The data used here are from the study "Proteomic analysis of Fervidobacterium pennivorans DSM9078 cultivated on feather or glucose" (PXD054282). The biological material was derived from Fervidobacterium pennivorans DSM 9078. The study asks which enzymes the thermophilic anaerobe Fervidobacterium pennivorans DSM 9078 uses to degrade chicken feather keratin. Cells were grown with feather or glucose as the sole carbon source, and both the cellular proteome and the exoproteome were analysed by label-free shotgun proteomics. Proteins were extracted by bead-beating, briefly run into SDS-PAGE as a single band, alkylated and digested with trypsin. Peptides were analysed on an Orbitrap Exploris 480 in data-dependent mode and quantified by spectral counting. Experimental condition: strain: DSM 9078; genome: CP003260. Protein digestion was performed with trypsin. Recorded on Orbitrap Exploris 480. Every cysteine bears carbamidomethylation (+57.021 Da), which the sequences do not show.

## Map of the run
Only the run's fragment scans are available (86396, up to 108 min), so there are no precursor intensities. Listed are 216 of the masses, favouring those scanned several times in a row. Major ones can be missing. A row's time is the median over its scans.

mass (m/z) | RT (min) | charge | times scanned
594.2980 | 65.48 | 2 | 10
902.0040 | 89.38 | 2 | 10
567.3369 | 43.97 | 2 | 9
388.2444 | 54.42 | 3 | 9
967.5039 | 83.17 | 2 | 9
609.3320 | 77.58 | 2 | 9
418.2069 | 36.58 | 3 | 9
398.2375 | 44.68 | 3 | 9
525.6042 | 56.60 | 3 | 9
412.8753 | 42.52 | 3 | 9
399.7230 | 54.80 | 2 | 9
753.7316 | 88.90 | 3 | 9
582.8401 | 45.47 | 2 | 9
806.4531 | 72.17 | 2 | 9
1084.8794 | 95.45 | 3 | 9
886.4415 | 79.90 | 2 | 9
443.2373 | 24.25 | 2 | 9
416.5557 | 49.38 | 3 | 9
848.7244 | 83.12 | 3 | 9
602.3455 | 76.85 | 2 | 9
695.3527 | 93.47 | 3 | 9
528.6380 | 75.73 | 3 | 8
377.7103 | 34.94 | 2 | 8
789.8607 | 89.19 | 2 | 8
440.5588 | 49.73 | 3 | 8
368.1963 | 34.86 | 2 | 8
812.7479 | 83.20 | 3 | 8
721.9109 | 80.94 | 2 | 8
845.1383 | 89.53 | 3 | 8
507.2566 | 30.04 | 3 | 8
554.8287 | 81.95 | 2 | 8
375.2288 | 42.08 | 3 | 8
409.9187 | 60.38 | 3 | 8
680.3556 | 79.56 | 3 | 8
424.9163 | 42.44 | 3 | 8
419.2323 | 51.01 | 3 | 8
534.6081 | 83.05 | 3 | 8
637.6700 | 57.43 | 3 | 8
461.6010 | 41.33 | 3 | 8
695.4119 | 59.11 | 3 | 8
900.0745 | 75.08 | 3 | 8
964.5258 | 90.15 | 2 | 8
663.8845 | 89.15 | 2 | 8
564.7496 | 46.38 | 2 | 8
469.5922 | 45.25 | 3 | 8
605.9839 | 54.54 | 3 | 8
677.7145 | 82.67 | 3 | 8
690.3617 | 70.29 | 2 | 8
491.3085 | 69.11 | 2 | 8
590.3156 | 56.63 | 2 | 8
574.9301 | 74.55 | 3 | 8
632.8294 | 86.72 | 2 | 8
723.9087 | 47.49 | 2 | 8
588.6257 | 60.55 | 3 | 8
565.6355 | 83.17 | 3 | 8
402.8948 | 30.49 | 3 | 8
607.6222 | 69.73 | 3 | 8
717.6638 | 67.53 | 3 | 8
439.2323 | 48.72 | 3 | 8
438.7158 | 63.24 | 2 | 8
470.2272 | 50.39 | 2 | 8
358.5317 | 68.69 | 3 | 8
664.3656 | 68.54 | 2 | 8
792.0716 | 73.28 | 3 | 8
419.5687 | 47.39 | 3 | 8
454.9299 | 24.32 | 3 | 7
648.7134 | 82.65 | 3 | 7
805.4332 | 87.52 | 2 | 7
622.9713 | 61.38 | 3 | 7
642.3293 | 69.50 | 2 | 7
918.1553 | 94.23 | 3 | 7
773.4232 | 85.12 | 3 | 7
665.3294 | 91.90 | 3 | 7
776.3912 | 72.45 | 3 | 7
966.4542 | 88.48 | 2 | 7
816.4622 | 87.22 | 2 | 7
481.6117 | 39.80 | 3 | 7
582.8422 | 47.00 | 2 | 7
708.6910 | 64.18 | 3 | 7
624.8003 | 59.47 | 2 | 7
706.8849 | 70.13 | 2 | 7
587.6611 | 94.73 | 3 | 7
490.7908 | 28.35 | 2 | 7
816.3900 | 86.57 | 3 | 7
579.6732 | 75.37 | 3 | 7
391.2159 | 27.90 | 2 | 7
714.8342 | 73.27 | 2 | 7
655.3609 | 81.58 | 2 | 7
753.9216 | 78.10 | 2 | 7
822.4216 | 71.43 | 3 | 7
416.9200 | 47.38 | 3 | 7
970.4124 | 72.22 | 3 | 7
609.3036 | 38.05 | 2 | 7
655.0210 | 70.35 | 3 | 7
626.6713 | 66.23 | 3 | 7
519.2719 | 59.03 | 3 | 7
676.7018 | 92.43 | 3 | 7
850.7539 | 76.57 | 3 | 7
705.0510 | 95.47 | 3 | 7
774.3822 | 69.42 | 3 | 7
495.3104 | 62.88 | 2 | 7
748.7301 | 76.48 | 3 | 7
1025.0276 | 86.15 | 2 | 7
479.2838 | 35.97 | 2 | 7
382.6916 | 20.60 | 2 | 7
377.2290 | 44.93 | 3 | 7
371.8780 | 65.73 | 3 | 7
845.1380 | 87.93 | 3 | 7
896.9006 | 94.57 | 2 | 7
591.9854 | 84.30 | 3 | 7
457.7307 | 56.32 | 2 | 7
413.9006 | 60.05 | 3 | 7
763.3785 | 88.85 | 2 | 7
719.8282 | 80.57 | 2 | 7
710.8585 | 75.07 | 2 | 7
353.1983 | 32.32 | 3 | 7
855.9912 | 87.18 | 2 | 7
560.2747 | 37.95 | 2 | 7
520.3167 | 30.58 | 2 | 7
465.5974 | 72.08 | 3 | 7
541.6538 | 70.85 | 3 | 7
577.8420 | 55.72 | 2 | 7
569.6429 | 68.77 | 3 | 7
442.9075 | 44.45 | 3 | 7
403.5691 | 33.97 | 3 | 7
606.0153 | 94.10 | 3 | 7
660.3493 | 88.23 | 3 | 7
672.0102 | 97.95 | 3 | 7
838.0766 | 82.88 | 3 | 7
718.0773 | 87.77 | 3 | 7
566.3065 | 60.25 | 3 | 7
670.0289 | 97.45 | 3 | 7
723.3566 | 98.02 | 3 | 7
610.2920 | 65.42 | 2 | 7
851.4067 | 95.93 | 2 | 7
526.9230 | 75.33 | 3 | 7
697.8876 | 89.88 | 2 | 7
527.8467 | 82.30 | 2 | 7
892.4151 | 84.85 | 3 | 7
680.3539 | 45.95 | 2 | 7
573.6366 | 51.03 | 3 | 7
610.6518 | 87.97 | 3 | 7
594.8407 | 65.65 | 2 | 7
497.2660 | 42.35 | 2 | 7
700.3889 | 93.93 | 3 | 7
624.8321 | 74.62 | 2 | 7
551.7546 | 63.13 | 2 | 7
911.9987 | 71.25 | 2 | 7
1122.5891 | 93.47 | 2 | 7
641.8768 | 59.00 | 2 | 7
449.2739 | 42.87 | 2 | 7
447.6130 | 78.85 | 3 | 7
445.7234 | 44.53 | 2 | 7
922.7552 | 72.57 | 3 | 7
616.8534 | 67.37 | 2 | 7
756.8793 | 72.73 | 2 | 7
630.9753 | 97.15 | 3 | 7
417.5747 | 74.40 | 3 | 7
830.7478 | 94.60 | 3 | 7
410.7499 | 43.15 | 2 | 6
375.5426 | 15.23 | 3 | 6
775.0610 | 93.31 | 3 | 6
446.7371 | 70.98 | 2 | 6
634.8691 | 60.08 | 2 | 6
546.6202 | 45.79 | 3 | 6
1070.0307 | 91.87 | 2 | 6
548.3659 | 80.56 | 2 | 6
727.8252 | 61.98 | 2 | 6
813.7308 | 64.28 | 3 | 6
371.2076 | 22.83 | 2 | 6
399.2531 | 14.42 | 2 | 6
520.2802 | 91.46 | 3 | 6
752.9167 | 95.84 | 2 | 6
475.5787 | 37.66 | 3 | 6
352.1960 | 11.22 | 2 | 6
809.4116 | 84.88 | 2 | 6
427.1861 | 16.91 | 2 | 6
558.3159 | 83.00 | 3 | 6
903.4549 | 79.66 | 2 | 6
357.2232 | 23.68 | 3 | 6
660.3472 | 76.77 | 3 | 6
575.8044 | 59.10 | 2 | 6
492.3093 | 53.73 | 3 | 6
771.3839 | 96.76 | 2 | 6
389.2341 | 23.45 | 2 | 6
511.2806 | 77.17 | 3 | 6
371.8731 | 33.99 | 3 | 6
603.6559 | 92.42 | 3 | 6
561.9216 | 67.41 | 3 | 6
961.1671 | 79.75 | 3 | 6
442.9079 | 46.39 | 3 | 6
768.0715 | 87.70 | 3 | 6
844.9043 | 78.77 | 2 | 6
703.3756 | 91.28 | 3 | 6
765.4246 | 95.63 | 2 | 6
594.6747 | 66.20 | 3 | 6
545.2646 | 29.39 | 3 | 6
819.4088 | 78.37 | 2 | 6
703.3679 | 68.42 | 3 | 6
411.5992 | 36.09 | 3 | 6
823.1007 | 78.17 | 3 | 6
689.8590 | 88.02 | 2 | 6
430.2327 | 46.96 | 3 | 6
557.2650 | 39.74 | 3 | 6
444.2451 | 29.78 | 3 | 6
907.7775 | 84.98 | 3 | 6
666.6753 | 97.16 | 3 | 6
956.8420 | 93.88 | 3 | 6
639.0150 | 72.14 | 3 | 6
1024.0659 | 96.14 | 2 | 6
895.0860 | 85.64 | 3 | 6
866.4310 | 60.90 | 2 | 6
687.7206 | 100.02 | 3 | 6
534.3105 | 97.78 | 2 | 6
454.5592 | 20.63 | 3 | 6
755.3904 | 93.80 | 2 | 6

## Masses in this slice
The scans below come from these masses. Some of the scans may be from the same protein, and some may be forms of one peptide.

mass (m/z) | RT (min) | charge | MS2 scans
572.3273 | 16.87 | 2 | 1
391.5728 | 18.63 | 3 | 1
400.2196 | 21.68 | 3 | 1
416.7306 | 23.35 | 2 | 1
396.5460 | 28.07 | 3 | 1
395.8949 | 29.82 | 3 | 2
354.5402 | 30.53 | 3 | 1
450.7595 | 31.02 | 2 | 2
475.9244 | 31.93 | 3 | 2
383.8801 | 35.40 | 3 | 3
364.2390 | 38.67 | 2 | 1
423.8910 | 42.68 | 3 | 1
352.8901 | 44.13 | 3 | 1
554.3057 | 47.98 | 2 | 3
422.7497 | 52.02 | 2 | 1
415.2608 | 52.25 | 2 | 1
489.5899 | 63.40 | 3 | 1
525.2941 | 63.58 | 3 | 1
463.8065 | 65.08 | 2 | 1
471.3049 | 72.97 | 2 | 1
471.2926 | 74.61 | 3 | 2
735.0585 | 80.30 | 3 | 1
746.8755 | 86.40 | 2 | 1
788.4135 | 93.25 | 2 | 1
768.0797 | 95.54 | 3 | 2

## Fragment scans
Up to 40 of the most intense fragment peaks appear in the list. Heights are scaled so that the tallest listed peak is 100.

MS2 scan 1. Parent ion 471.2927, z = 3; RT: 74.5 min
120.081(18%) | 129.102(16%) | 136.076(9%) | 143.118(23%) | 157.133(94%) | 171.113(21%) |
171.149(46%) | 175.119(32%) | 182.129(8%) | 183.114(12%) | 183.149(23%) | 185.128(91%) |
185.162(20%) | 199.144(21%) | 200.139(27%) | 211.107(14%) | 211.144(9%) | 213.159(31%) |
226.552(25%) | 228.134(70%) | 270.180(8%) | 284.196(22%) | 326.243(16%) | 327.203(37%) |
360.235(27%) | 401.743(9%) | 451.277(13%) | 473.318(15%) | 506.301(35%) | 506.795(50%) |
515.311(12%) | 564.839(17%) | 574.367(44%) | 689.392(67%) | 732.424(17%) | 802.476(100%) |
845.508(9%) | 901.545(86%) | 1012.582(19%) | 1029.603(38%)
Labelled peaks: y1 = 175.119, y3 = 360.235, y4 = 473.318, y5 = 574.367, y6 = 689.392, y7 = 802.476, y7++ = 401.743, y8 = 901.545, y8++ = 451.277, y9 = 1029.603, y10++ = 564.839, b2 = 185.128, b3 = 284.196, y9-NH3 = 1012.582, y9-H2O++ = 506.301, y9-NH3++ = 506.795, a2 = 157.133, AV-CO internal = 143.118, AV internal = 171.113, VV-CO internal = 171.149, VV internal = 199.144, VQ-CO internal = 200.139, VL internal = 213.159, VQ internal = 228.134, AVV internal = 270.180, VVQ internal = 327.203
Likeliest peptide: LAVVQVLDTIGKR
Confidence in the match: 0.99
Source protein: HEAT repeat-containing protein (Ferpe_1712, H9UE25)

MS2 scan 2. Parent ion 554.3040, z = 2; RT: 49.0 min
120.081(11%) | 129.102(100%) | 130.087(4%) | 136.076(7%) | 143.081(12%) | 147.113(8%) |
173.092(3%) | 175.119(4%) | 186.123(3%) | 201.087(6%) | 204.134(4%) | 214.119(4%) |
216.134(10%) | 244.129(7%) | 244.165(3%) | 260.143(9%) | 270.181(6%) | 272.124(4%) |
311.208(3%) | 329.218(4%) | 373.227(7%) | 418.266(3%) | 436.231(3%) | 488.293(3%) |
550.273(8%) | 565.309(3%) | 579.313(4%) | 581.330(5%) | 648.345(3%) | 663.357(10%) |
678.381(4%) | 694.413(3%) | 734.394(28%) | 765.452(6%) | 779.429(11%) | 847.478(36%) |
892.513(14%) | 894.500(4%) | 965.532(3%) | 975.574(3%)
Labelled peaks: y1 = 147.113, y2 = 204.134, y4 = 418.266, y5 = 581.330, y6 = 694.413, y7 = 765.452, y8 = 894.500, y9 = 965.532, b2 = 143.081, b3 = 214.119, y1-H2O = 129.102, y1-NH3 = 130.087, a3 = 186.123, imm Y = 136.076
Likeliest peptide: AAAEALYTIGK
Confidence in the match: 0.99
Source protein: HEAT repeat-containing protein (Ferpe_1712, H9UE25)

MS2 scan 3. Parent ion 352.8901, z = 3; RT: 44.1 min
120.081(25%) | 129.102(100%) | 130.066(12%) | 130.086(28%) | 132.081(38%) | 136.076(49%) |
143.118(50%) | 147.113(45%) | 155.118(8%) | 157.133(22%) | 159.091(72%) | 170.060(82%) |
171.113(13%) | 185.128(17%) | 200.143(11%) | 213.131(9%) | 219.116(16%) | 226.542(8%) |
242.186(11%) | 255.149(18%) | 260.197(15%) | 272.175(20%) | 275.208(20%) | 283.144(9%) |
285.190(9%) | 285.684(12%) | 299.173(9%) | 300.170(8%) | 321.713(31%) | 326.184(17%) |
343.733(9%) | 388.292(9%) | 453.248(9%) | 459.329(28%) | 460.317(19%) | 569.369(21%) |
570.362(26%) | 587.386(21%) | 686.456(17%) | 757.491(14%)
Labelled peaks: y1 = 147.113, y2 = 275.208, y3 = 388.292, y4 = 459.329, y5 = 587.386, y6 = 686.456, y6++ = 343.733, y7 = 757.491, b2 = 300.170, y1-H2O = 129.102, y1-NH3 = 130.086, y5-NH3 = 570.362, y5-NH3++ = 285.684, a2 = 272.175, AVQ internal = 299.173, imm W = 159.091
Likeliest peptide: WLAVQALKK
Confidence in the match: 0.99
Source protein: HEAT repeat-containing protein (Ferpe_1712, H9UE25)

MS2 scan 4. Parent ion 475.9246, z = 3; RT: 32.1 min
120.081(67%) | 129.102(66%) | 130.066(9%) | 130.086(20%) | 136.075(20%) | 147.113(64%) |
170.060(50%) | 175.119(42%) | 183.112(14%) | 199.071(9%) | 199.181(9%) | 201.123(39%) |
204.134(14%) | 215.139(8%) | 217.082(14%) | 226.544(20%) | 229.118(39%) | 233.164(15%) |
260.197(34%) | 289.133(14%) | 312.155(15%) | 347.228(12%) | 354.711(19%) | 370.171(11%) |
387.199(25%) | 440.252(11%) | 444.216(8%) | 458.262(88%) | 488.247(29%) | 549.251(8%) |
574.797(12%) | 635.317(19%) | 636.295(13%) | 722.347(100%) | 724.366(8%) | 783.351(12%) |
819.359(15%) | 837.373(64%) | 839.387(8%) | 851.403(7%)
Labelled peaks: y1 = 175.119, y5++ = 354.711, y9-NH3++ = 574.797, a2 = 233.164, imm F = 120.081, imm Y = 136.075
Likeliest peptide: FLADRDYTIRR
Confidence in the match: 0.45
Close rivals: LSLKPYGIEYDK 0.25; something else 0.30
Source protein: HEAT repeat-containing protein (Ferpe_1712, H9UE25), if the peptide is right
Likely interfering peptide: IDSFTPDR/2 at m/z 475.73, with b2 = 229.118, y3 = 387.199, y4 = 488.247, y5 = 635.317, y6 = 722.347, y7 = 837.373

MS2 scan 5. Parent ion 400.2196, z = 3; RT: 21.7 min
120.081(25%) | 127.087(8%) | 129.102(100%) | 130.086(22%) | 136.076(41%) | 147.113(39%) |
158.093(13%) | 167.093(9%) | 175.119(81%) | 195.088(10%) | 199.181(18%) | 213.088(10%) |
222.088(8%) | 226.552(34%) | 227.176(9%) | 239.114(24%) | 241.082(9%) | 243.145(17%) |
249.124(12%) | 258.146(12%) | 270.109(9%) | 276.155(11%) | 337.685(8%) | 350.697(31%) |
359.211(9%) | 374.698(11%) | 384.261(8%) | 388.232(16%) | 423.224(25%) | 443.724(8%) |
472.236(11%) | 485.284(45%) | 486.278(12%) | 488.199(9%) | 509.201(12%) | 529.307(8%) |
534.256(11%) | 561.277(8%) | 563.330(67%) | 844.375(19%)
Labelled peaks: y1 = 175.119, y3 = 388.232, y4 = 485.284, y4++ = 243.145, y7 = 844.375, b2 = 227.176, y1-NH3 = 158.093, a2 = 199.181, KDED internal = 488.199
Likeliest peptide: LLKDEDPNVR
Confidence in the match: 0.99
Source protein: HEAT repeat-containing protein (Ferpe_1712, H9UE25)

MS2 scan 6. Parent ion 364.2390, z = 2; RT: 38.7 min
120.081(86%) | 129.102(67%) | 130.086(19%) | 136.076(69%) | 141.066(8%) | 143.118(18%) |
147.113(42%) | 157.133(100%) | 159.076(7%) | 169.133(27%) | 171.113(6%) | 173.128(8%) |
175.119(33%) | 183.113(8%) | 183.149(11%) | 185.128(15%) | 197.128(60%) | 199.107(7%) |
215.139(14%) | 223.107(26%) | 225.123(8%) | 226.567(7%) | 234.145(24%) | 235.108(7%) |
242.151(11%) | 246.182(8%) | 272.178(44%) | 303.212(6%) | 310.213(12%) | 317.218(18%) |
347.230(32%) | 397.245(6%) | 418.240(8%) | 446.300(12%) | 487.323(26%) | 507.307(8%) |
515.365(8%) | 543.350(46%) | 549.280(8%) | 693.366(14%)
Labelled peaks: y1 = 147.113, y2 = 234.145, y3 = 347.230, y4 = 446.300, y5 = 543.350, y5++ = 272.178, b2 = 185.128, y1-H2O = 129.102, y1-NH3 = 130.086, y4-NH3++ = 215.139, a2 = 157.133, IPV internal = 310.213, PVLS internal = 397.245
Likeliest peptide: AIPVLSK
Confidence in the match: 0.98
Source protein: HEAT repeat-containing protein (Ferpe_1712, H9UE25)

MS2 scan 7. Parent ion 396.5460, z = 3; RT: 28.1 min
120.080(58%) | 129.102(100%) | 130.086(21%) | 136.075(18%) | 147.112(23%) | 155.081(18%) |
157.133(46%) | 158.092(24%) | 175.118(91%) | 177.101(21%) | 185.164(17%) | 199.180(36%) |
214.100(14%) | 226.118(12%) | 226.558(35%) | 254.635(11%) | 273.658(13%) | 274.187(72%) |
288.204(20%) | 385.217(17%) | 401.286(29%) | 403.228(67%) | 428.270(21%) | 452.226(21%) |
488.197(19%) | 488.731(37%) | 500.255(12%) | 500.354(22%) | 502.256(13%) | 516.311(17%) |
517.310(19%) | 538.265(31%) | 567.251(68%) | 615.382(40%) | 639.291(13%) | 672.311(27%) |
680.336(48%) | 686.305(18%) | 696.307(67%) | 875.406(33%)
Labelled peaks: y1 = 175.118, y2 = 274.187, y3 = 403.228, y4 = 516.311, y7 = 875.406, y8++ = 502.256, b6 = 672.311, y1-NH3 = 158.092, y3-H2O = 385.217, a2 = 157.133, KDED internal = 488.197
Likeliest peptide: ALKDEDLEVR
Confidence in the match: 0.99
Source protein: HEAT repeat-containing protein (Ferpe_1712, H9UE25)

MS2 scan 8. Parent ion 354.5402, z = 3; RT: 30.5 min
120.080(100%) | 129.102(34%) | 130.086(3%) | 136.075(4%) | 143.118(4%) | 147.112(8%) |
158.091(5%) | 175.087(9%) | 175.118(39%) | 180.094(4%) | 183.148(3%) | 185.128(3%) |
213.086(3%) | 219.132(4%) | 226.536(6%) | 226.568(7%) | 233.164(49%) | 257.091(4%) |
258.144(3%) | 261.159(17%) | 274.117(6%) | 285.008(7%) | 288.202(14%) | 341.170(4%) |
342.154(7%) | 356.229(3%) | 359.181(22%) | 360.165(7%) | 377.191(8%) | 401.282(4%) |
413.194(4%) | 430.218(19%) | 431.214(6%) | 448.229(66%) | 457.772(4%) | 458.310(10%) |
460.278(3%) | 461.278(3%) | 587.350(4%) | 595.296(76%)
Labelled peaks: y1 = 175.118, y2 = 288.202, y3 = 401.282, y4 = 458.310, y5 = 587.350, y8++ = 457.772, y1-NH3 = 158.091, imm F = 120.080
Likeliest peptide: FKAQEGLLR
Confidence in the match: 0.80
Close rivals: something else 0.20
Source protein: HEAT repeat-containing protein (Ferpe_1712, H9UE25), if the peptide is right

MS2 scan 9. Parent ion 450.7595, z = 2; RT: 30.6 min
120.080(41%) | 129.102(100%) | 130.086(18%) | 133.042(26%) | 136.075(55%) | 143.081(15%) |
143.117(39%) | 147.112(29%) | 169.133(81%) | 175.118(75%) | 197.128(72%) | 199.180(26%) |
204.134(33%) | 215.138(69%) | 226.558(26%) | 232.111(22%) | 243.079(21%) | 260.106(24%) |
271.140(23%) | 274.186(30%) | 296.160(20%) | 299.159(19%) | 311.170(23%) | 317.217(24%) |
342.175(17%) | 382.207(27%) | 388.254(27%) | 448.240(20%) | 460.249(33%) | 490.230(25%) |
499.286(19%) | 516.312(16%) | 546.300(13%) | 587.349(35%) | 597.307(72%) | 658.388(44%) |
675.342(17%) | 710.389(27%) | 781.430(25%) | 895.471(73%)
Labelled peaks: y1 = 147.112, y2 = 204.134, y3 = 317.217, y4 = 388.254, y5 = 516.312, y6 = 587.349, y7 = 658.388, y1-H2O = 129.102, y1-NH3 = 130.086, y5-NH3 = 499.286, b3-H2O = 296.160, a2 = 215.138, AAQ internal = 271.140, AAQA internal = 342.175
Likeliest peptide: ELAAQALGK
Confidence in the match: 0.99
Source protein: HEAT repeat-containing protein (Ferpe_1712, H9UE25)
Likely interfering peptide: VCPVNAIHGEVR/3 at m/z 450.90, with y1 = 175.118, b2 = 260.106, y2 = 274.186, y4 = 460.249, y5 = 597.307, y6 = 710.389, y7 = 781.430, y8 = 895.471

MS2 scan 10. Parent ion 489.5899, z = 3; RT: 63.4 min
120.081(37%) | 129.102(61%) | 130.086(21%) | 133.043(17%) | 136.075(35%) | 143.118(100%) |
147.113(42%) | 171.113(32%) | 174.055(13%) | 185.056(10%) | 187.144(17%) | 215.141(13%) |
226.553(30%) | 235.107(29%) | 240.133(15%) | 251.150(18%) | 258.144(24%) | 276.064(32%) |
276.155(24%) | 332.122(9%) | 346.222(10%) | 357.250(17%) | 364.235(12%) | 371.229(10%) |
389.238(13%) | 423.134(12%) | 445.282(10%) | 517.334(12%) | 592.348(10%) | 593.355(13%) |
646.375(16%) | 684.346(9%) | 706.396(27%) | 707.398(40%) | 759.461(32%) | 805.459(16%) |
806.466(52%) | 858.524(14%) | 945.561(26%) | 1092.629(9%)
Labelled peaks: y1 = 147.113, y2 = 276.155, y3 = 389.238, y4 = 517.334, y5 = 646.375, y6 = 759.461, y7 = 858.524, y8 = 945.561, y9 = 1092.629, y11++ = 684.346, y1-H2O = 129.102, y1-NH3 = 130.086, y2-H2O = 258.144, y3-H2O = 371.229, CDF internal = 423.134, imm F = 120.081, imm C(cam) = 133.043
Likeliest peptide: VCDFSVLEKIEK
Confidence in the match: 0.99
Source protein: HEAT repeat-containing protein (Ferpe_1712, H9UE25)

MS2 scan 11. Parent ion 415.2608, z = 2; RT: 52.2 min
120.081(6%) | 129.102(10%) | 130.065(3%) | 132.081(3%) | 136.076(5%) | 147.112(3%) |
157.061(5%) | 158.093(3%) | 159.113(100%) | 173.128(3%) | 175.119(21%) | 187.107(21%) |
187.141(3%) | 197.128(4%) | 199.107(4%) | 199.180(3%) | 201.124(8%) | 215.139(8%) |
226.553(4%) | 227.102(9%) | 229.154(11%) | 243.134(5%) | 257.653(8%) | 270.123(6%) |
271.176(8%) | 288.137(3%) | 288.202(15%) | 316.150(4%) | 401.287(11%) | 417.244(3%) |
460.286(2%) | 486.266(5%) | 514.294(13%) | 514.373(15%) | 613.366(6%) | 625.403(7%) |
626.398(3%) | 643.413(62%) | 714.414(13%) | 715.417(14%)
Labelled peaks: y1 = 175.119, y2 = 288.202, y3 = 401.287, y4 = 514.373, y5 = 643.413, b2 = 187.107, b3 = 316.150, y1-NH3 = 158.093, y2-NH3 = 271.176, y5-H2O = 625.403, a2 = 159.113, EL-CO internal = 215.139, EL internal = 243.134
Likeliest peptide: SVELIIR
Confidence in the match: 0.99
Source protein: HEAT repeat-containing protein (Ferpe_1712, H9UE25)

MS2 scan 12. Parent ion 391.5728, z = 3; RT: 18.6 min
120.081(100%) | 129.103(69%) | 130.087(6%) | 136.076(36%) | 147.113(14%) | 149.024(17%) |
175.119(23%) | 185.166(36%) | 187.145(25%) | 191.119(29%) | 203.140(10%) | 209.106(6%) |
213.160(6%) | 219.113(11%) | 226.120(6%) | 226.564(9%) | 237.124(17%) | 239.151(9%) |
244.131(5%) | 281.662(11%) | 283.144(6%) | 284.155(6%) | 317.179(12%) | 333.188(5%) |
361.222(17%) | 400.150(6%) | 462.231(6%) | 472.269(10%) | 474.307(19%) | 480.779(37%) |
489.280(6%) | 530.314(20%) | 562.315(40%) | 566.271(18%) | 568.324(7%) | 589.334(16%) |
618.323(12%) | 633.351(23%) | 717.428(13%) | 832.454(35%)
Labelled peaks: y1 = 175.119, y3 = 361.222, y4 = 474.307, y5 = 589.334, y6 = 717.428, y7 = 832.454, y8++ = 480.779, y9++ = 530.314, b2 = 213.160, y8-NH3++ = 472.269, a2 = 185.166
Likeliest peptide: LVKDKDLSVR
Confidence in the match: 0.99
Source protein: HEAT repeat-containing protein (Ferpe_1712, H9UE25)

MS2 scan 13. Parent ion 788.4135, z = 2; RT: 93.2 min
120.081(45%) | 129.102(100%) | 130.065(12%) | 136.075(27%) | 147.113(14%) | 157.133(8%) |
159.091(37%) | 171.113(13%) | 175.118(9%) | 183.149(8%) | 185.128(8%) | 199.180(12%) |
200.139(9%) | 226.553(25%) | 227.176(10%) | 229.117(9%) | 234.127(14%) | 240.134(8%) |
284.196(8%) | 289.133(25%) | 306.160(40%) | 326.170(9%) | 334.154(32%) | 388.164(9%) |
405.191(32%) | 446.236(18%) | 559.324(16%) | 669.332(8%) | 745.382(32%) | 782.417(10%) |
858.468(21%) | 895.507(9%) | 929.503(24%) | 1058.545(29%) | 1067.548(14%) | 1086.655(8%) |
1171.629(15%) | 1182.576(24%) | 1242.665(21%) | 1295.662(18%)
Labelled peaks: y1 = 147.113, y4 = 446.236, y5 = 559.324, y7 = 745.382, y8 = 858.468, y9 = 929.503, y10 = 1058.545, y11 = 1171.629, y12 = 1242.665, b2 = 334.154, b3 = 405.191, y1-H2O = 129.102, a2 = 306.160, AI-CO internal = 157.133, LG internal = 171.113, AI internal = 185.128, imm F = 120.081, imm W = 159.091
Likeliest peptide: WFAIEALGEIGNQK
Confidence in the match: 0.99
Source protein: HEAT repeat-containing protein (Ferpe_1712, H9UE25)

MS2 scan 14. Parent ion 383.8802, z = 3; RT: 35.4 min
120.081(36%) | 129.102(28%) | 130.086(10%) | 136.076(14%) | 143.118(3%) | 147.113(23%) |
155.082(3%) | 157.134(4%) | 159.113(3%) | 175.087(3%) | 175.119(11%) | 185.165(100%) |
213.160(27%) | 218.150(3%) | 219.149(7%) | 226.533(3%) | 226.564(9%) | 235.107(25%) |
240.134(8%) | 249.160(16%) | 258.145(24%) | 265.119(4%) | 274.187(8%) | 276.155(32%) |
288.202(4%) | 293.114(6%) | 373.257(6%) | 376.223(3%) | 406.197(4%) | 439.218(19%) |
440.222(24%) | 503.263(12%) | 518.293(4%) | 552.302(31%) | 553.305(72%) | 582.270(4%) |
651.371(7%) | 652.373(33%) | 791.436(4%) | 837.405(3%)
Labelled peaks: y1 = 175.119, y2 = 274.187, y3 = 373.257, y7 = 837.405, b5++ = 258.145, a2 = 157.134, imm F = 120.081
Likeliest peptide: ALKDSDFVVR
Confidence in the match: 0.90
Source protein: HEAT repeat-containing protein (Ferpe_1712, H9UE25)

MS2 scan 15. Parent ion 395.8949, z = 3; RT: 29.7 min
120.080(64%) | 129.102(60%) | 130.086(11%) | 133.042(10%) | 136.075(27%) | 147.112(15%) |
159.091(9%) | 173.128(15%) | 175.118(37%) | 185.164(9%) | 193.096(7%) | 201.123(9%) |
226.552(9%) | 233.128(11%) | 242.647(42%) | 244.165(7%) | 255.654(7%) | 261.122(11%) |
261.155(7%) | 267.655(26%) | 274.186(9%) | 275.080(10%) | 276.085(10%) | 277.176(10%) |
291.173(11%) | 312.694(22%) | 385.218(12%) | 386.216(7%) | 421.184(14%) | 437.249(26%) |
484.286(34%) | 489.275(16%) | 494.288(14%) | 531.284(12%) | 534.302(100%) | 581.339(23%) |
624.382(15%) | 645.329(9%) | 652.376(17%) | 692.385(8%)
Labelled peaks: y1 = 175.118, y2 = 274.186, y3 = 437.249, y4 = 534.302, y4++ = 267.655, b4 = 484.286, b4++ = 242.647, b5 = 581.339, b5++ = 291.173, b6 = 652.376, a2 = 185.164, a6 = 624.382, PY-CO internal = 233.128, PY internal = 261.122, LRD internal = 385.218, imm Y = 136.075
Likeliest peptide: VLRDPAPYVR
Confidence in the match: 0.99
Source protein: HEAT repeat-containing protein (Ferpe_1712, H9UE25)

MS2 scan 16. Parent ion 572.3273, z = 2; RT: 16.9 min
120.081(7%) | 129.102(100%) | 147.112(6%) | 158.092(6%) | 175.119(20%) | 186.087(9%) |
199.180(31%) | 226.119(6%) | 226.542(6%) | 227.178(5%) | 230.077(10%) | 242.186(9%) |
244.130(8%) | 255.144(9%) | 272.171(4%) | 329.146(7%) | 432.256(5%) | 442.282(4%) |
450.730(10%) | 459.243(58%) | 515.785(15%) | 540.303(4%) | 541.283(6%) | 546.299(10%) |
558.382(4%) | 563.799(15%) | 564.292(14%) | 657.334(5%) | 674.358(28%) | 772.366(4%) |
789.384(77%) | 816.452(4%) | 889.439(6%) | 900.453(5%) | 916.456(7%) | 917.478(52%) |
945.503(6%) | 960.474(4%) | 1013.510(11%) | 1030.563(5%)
Labelled peaks: y1 = 175.119, y4 = 432.256, y5 = 546.299, y6 = 674.358, y7 = 789.384, y8 = 917.478, y8++ = 459.243, y9 = 1030.563, y9++ = 515.785, b2 = 227.178, y1-NH3 = 158.092, y6-NH3 = 657.334, y8-NH3 = 900.453, y8-NH3++ = 450.730, a2 = 199.180, LK internal = 242.186, KD internal = 244.130
Likeliest peptide: LLKDQNSAVR
Confidence in the match: 0.99
Source protein: HEAT repeat-containing protein (Ferpe_1712, H9UE25)

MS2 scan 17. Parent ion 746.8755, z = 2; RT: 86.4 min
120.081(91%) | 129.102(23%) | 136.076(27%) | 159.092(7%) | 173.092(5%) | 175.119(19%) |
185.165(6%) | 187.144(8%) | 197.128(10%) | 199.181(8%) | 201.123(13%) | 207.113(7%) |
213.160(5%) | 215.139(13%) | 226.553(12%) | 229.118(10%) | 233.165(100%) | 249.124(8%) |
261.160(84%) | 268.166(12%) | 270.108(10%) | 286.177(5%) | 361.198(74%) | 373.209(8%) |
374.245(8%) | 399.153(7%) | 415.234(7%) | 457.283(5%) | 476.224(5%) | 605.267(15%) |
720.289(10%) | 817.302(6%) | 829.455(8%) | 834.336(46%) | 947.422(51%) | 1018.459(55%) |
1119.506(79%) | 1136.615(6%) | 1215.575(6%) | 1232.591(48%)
Labelled peaks: y1 = 175.119, y2 = 361.198, y3 = 476.224, y4 = 605.267, y5 = 720.289, y6 = 834.336, y7 = 947.422, y8 = 1018.459, y9 = 1119.506, y10 = 1232.591, b2 = 261.160, b3 = 374.245, y10-NH3 = 1215.575, b4-H2O = 457.283, a2 = 233.165, TA internal = 173.092, LT-CO internal = 187.144, LT-H2O internal = 197.128, LT internal = 215.139, LTA-H2O internal = 268.166, LTA internal = 286.177, imm F = 120.081, imm W = 159.092
Likeliest peptide: FLLTAINDEDWR
Confidence in the match: 0.99
Source protein: HEAT repeat-containing protein (Ferpe_1712, H9UE25)

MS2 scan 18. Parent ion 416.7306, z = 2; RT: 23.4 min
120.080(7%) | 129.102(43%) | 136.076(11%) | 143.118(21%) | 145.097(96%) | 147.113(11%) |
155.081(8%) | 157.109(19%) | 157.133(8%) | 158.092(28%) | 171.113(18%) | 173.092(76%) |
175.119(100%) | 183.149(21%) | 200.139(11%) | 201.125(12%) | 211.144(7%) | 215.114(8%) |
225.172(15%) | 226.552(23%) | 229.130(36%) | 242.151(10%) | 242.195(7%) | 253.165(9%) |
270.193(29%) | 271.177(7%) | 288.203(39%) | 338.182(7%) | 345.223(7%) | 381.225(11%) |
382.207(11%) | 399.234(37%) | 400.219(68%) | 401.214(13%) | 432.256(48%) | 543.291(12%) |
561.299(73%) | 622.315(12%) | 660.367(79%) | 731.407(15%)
Labelled peaks: y1 = 175.119, y3 = 345.223, y4 = 432.256, y5 = 561.299, y6 = 660.367, y7 = 731.407, b2 = 173.092, y1-H2O = 157.109, y1-NH3 = 158.092, y2-NH3 = 215.114, y5-H2O = 543.291, b2-H2O = 155.081, a2 = 145.097, AV-CO internal = 143.118, AV internal = 171.113, SL internal = 201.125
Likeliest peptide: TAVESLGR
Confidence in the match: 0.99
Source protein: HEAT repeat-containing protein (Ferpe_1712, H9UE25)

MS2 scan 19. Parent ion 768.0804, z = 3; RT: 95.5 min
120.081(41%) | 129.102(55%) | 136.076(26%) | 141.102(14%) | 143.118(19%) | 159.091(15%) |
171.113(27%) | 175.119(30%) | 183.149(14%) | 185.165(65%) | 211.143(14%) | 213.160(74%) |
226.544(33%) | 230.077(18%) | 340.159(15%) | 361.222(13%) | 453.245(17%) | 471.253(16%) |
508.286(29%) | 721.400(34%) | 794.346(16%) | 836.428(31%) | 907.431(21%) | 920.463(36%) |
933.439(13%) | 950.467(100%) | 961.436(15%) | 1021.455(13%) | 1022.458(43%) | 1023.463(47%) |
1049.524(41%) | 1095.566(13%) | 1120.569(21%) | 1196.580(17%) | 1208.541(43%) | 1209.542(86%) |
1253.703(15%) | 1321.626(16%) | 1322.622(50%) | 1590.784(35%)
Labelled peaks: y1 = 175.119, y3 = 361.222, y4 = 508.286, y6 = 721.400, y7 = 836.428, y8 = 950.467, y9 = 1049.524, y10 = 1120.569, y14 = 1590.784, b2 = 171.113, b6 = 471.253, b13 = 1253.703, y8-NH3 = 933.439, b6-H2O = 453.245, a2 = 143.118, imm F = 120.081
Likeliest peptide: IGGGSVLKPLMEAVNDNVFSVR
Confidence in the match: 0.99
Source protein: HEAT repeat-containing protein (Ferpe_1712, H9UE25)

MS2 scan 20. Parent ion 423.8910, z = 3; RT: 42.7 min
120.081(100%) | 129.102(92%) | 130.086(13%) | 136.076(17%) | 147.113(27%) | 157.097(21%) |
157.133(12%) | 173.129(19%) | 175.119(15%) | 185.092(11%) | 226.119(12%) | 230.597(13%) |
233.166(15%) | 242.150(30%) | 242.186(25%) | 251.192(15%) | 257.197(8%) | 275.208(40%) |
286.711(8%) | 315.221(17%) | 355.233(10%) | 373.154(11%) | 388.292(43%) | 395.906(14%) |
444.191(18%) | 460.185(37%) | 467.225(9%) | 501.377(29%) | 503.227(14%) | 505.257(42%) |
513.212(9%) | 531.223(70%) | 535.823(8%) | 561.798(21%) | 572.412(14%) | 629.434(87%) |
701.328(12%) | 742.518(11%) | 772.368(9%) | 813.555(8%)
Labelled peaks: y1 = 175.119, y8++ = 505.257, y9++ = 561.798, b6-NH3 = 701.328, a2 = 233.166, imm F = 120.081, imm Y = 136.076
Likeliest peptide: FLADRDYTIR
Confidence in the match: 0.90
Source protein: HEAT repeat-containing protein (Ferpe_1712, H9UE25)

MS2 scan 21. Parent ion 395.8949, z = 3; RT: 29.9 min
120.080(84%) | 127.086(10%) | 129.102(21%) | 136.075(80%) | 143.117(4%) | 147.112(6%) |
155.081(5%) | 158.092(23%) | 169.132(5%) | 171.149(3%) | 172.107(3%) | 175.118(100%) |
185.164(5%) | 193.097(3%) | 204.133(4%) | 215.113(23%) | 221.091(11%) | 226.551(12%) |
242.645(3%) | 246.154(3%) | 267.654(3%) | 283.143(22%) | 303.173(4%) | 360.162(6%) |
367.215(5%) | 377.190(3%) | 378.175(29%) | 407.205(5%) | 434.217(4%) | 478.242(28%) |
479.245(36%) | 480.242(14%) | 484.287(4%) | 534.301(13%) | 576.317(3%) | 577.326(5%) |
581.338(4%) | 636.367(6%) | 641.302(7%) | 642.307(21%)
Same precursor as scan 15 and at about the same time. The peaks in common include scan 15's b4, b4++, b5, y1, y4 and y4++.
Labelled peaks: y1 = 175.118, y4 = 534.301, y4++ = 267.654, y5++ = 303.173, b4 = 484.287, b4++ = 242.645, b5 = 581.338, y1-NH3 = 158.092, a2 = 185.164, imm Y = 136.075
Likeliest peptide: VLRDPAPYVR
Confidence in the match: 0.90
Source protein: HEAT repeat-containing protein (Ferpe_1712, H9UE25)

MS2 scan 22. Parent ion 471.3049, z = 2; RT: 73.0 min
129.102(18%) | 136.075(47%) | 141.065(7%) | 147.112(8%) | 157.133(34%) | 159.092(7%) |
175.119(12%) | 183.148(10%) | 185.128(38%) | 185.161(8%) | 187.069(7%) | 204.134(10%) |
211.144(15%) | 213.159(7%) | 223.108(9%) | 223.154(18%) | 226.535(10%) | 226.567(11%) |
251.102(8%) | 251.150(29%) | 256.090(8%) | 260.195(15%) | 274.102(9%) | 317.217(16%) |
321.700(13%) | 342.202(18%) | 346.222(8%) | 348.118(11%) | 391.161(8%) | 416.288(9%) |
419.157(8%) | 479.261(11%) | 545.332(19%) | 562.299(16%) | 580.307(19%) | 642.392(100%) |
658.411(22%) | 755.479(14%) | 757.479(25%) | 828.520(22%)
Labelled peaks: y1 = 147.112, y2 = 204.134, y3 = 317.217, y4 = 416.288, y5 = 545.332, y6 = 658.411, y7 = 757.479, y8 = 828.520, b2 = 185.128, y1-H2O = 129.102, a2 = 157.133, VLE internal = 342.202
Likeliest peptide: IAVLEVLGK
Confidence in the match: 0.99
Source protein: HEAT repeat-containing protein (Ferpe_1712, H9UE25)

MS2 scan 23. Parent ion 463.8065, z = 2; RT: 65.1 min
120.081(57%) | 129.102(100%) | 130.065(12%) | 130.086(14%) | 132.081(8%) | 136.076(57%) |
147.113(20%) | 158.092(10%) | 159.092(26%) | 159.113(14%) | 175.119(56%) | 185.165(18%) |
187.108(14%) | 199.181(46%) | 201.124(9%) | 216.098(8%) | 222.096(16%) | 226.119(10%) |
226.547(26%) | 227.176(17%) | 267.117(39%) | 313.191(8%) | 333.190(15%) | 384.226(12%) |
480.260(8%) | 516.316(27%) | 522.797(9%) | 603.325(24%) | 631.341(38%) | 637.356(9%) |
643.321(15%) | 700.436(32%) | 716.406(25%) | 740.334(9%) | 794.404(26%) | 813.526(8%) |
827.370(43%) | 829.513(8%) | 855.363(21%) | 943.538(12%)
Labelled peaks: y1 = 147.113, y5 = 516.316, y7 = 700.436, y8 = 813.526, b2 = 227.176, y1-H2O = 129.102, y1-NH3 = 130.086, y2-NH3 = 187.108, a2 = 199.181
Likeliest peptide: LLALQALGK
Confidence in the match: 0.99
Source protein: HEAT repeat-containing protein (Ferpe_1712, H9UE25)

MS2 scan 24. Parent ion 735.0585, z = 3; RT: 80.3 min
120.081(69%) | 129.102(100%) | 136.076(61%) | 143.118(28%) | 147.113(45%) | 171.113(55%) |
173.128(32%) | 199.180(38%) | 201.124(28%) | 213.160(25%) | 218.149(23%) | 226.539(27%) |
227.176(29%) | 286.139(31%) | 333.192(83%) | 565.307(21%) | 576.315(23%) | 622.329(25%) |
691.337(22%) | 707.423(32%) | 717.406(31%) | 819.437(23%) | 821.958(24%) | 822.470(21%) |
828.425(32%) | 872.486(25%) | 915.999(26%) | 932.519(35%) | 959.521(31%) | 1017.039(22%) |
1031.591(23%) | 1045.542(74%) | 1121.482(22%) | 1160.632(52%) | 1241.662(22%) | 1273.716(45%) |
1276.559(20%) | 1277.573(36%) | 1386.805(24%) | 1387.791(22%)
Labelled peaks: y1 = 147.113, y2 = 333.192, y4 = 576.315, y5 = 691.337, y6 = 819.437, y7 = 932.519, y8 = 1031.591, y9 = 1160.632, y10 = 1273.716, y11 = 1386.805, y14++ = 821.958, y15++ = 872.486, y16++ = 915.999, y17++ = 959.521, y18++ = 1017.039, y19++ = 1045.542, b2 = 171.113, b3 = 286.139, y1-H2O = 129.102, a2 = 143.118, LI-CO internal = 199.180, VL internal = 213.160, LI internal = 227.176
Likeliest peptide: IGDSSTANALIEVLKDKDWK
Confidence in the match: 0.99
Source protein: HEAT repeat-containing protein (Ferpe_1712, H9UE25)

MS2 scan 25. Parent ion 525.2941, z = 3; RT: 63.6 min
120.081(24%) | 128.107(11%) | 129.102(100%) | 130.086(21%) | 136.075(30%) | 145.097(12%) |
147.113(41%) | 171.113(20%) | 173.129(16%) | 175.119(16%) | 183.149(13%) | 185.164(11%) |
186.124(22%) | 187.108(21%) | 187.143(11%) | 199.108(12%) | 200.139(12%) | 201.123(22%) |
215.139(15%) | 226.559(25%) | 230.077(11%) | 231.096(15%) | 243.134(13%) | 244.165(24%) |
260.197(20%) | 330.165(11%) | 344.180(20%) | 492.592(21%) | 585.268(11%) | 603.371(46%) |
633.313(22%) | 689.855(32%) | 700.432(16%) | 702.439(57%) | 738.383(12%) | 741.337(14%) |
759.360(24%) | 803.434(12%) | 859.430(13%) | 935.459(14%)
Labelled peaks: y1 = 147.113, y2 = 260.197, y3++ = 187.143, y5 = 603.371, y6 = 702.439, y1-H2O = 129.102, y1-NH3 = 130.086, b7-H2O = 741.337, VTE internal = 330.165, TEI internal = 344.180
Likeliest peptide: EKIEDSGIVTEIIK
Confidence in the match: 0.90
Source protein: HEAT repeat-containing protein (Ferpe_1712, H9UE25)

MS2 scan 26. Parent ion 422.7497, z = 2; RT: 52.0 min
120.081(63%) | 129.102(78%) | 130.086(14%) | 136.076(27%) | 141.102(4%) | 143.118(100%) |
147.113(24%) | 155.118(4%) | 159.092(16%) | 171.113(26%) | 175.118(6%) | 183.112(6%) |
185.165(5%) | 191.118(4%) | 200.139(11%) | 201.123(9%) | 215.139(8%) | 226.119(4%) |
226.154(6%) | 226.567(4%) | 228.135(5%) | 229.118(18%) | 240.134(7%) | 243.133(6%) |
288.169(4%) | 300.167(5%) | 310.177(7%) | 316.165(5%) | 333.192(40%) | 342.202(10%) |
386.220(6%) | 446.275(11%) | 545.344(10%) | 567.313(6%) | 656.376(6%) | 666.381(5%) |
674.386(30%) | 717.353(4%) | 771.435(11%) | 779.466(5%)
Labelled peaks: y1 = 147.113, y2 = 333.192, y3 = 446.275, y4 = 545.344, y5 = 674.386, b2 = 171.113, y1-H2O = 129.102, y1-NH3 = 130.086, y2-NH3 = 316.165, y5-H2O = 656.376, a2 = 143.118, VE-CO internal = 201.123, VE internal = 229.118, EVI internal = 342.202, imm W = 159.092
Likeliest peptide: AVEVIWK
Confidence in the match: 0.99
Source protein: HEAT repeat-containing protein (Ferpe_1712, H9UE25)

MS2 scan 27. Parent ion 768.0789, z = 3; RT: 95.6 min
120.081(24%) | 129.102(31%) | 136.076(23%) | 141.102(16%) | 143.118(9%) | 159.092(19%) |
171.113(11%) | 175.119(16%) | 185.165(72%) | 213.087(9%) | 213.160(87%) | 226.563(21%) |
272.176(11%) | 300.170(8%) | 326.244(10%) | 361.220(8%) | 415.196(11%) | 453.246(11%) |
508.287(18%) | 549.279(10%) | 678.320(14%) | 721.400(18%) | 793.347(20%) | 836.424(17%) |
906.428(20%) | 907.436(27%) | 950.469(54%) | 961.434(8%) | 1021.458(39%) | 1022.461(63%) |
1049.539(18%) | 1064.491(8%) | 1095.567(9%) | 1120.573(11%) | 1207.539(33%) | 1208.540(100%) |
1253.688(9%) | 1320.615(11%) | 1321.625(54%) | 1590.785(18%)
The same precursor as scan 19 and at about the same time. The peaks in common include scan 19's y3, y4, y6, y7, y8, y9, y10 and y14.
Labelled peaks: y1 = 175.119, y3 = 361.220, y4 = 508.287, y6 = 721.400, y7 = 836.424, y8 = 950.469, y9 = 1049.539, y10 = 1120.573, y14 = 1590.785, b2 = 171.113, b13 = 1253.688, b6-H2O = 453.246, a2 = 143.118, imm F = 120.081
Likeliest peptide: IGGGSVLKPLMEAVNDNVFSVR
Confidence in the match: 0.90
Source protein: HEAT repeat-containing protein (Ferpe_1712, H9UE25)

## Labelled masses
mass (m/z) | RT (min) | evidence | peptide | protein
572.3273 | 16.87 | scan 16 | LLKDQNSAVR | HEAT repeat-containing protein (H9UE25)
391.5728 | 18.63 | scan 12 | LVKDKDLSVR | HEAT repeat-containing protein (H9UE25)
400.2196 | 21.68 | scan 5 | LLKDEDPNVR | HEAT repeat-containing protein (H9UE25)
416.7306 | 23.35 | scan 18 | TAVESLGR | HEAT repeat-containing protein (H9UE25)
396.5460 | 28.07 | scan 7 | ALKDEDLEVR | HEAT repeat-containing protein (H9UE25)
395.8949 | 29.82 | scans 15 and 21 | VLRDPAPYVR | HEAT repeat-containing protein (H9UE25)
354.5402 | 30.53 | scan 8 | FKAQEGLLR (uncertain) | HEAT repeat-containing protein (H9UE25), if the peptide is right
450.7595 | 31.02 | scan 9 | ELAAQALGK | HEAT repeat-containing protein (H9UE25)
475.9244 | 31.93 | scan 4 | FLADRDYTIRR (only a guess) | HEAT repeat-containing protein (H9UE25), if the peptide is right
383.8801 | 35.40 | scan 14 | ALKDSDFVVR | HEAT repeat-containing protein (H9UE25)
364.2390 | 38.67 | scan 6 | AIPVLSK | HEAT repeat-containing protein (H9UE25)
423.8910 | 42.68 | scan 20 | FLADRDYTIR | HEAT repeat-containing protein (H9UE25)
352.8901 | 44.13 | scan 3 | WLAVQALKK | HEAT repeat-containing protein (H9UE25)
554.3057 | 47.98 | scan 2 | AAAEALYTIGK | HEAT repeat-containing protein (H9UE25)
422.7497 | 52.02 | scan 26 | AVEVIWK | HEAT repeat-containing protein (H9UE25)
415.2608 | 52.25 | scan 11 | SVELIIR | HEAT repeat-containing protein (H9UE25)
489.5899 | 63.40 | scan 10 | VCDFSVLEKIEK | HEAT repeat-containing protein (H9UE25)
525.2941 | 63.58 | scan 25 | EKIEDSGIVTEIIK | HEAT repeat-containing protein (H9UE25)
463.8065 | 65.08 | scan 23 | LLALQALGK | HEAT repeat-containing protein (H9UE25)
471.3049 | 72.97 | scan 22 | IAVLEVLGK | HEAT repeat-containing protein (H9UE25)
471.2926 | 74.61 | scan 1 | LAVVQVLDTIGKR | HEAT repeat-containing protein (H9UE25)
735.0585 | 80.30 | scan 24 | IGDSSTANALIEVLKDKDWK | HEAT repeat-containing protein (H9UE25)
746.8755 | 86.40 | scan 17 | FLLTAINDEDWR | HEAT repeat-containing protein (H9UE25)
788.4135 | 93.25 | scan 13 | WFAIEALGEIGNQK | HEAT repeat-containing protein (H9UE25)
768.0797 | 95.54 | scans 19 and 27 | IGGGSVLKPLMEAVNDNVFSVR | HEAT repeat-containing protein (H9UE25)

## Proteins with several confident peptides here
- Scans 1, 2, 3, 5, 6, 7, 9, 10, 11, 12, 13, 14, 15, 16, 17, 18, 19, 20, 21, 22, 23, 24, 25, 26 and 27: 23 peptides of HEAT repeat-containing protein (Ferpe_1712, H9UE25). These scans cover residues 833-841, 885-894, 994-1001, 1014-1023, 1055-1063, 1086-1098, 1103-1114, 1130-1153, 1155-1165, 1209-1218, 1228-1247, 1281-1289, 1314-1320, 1326-1342 and 1352-1435 of its 1561 residues. Scans 4 and 8 may belong here too.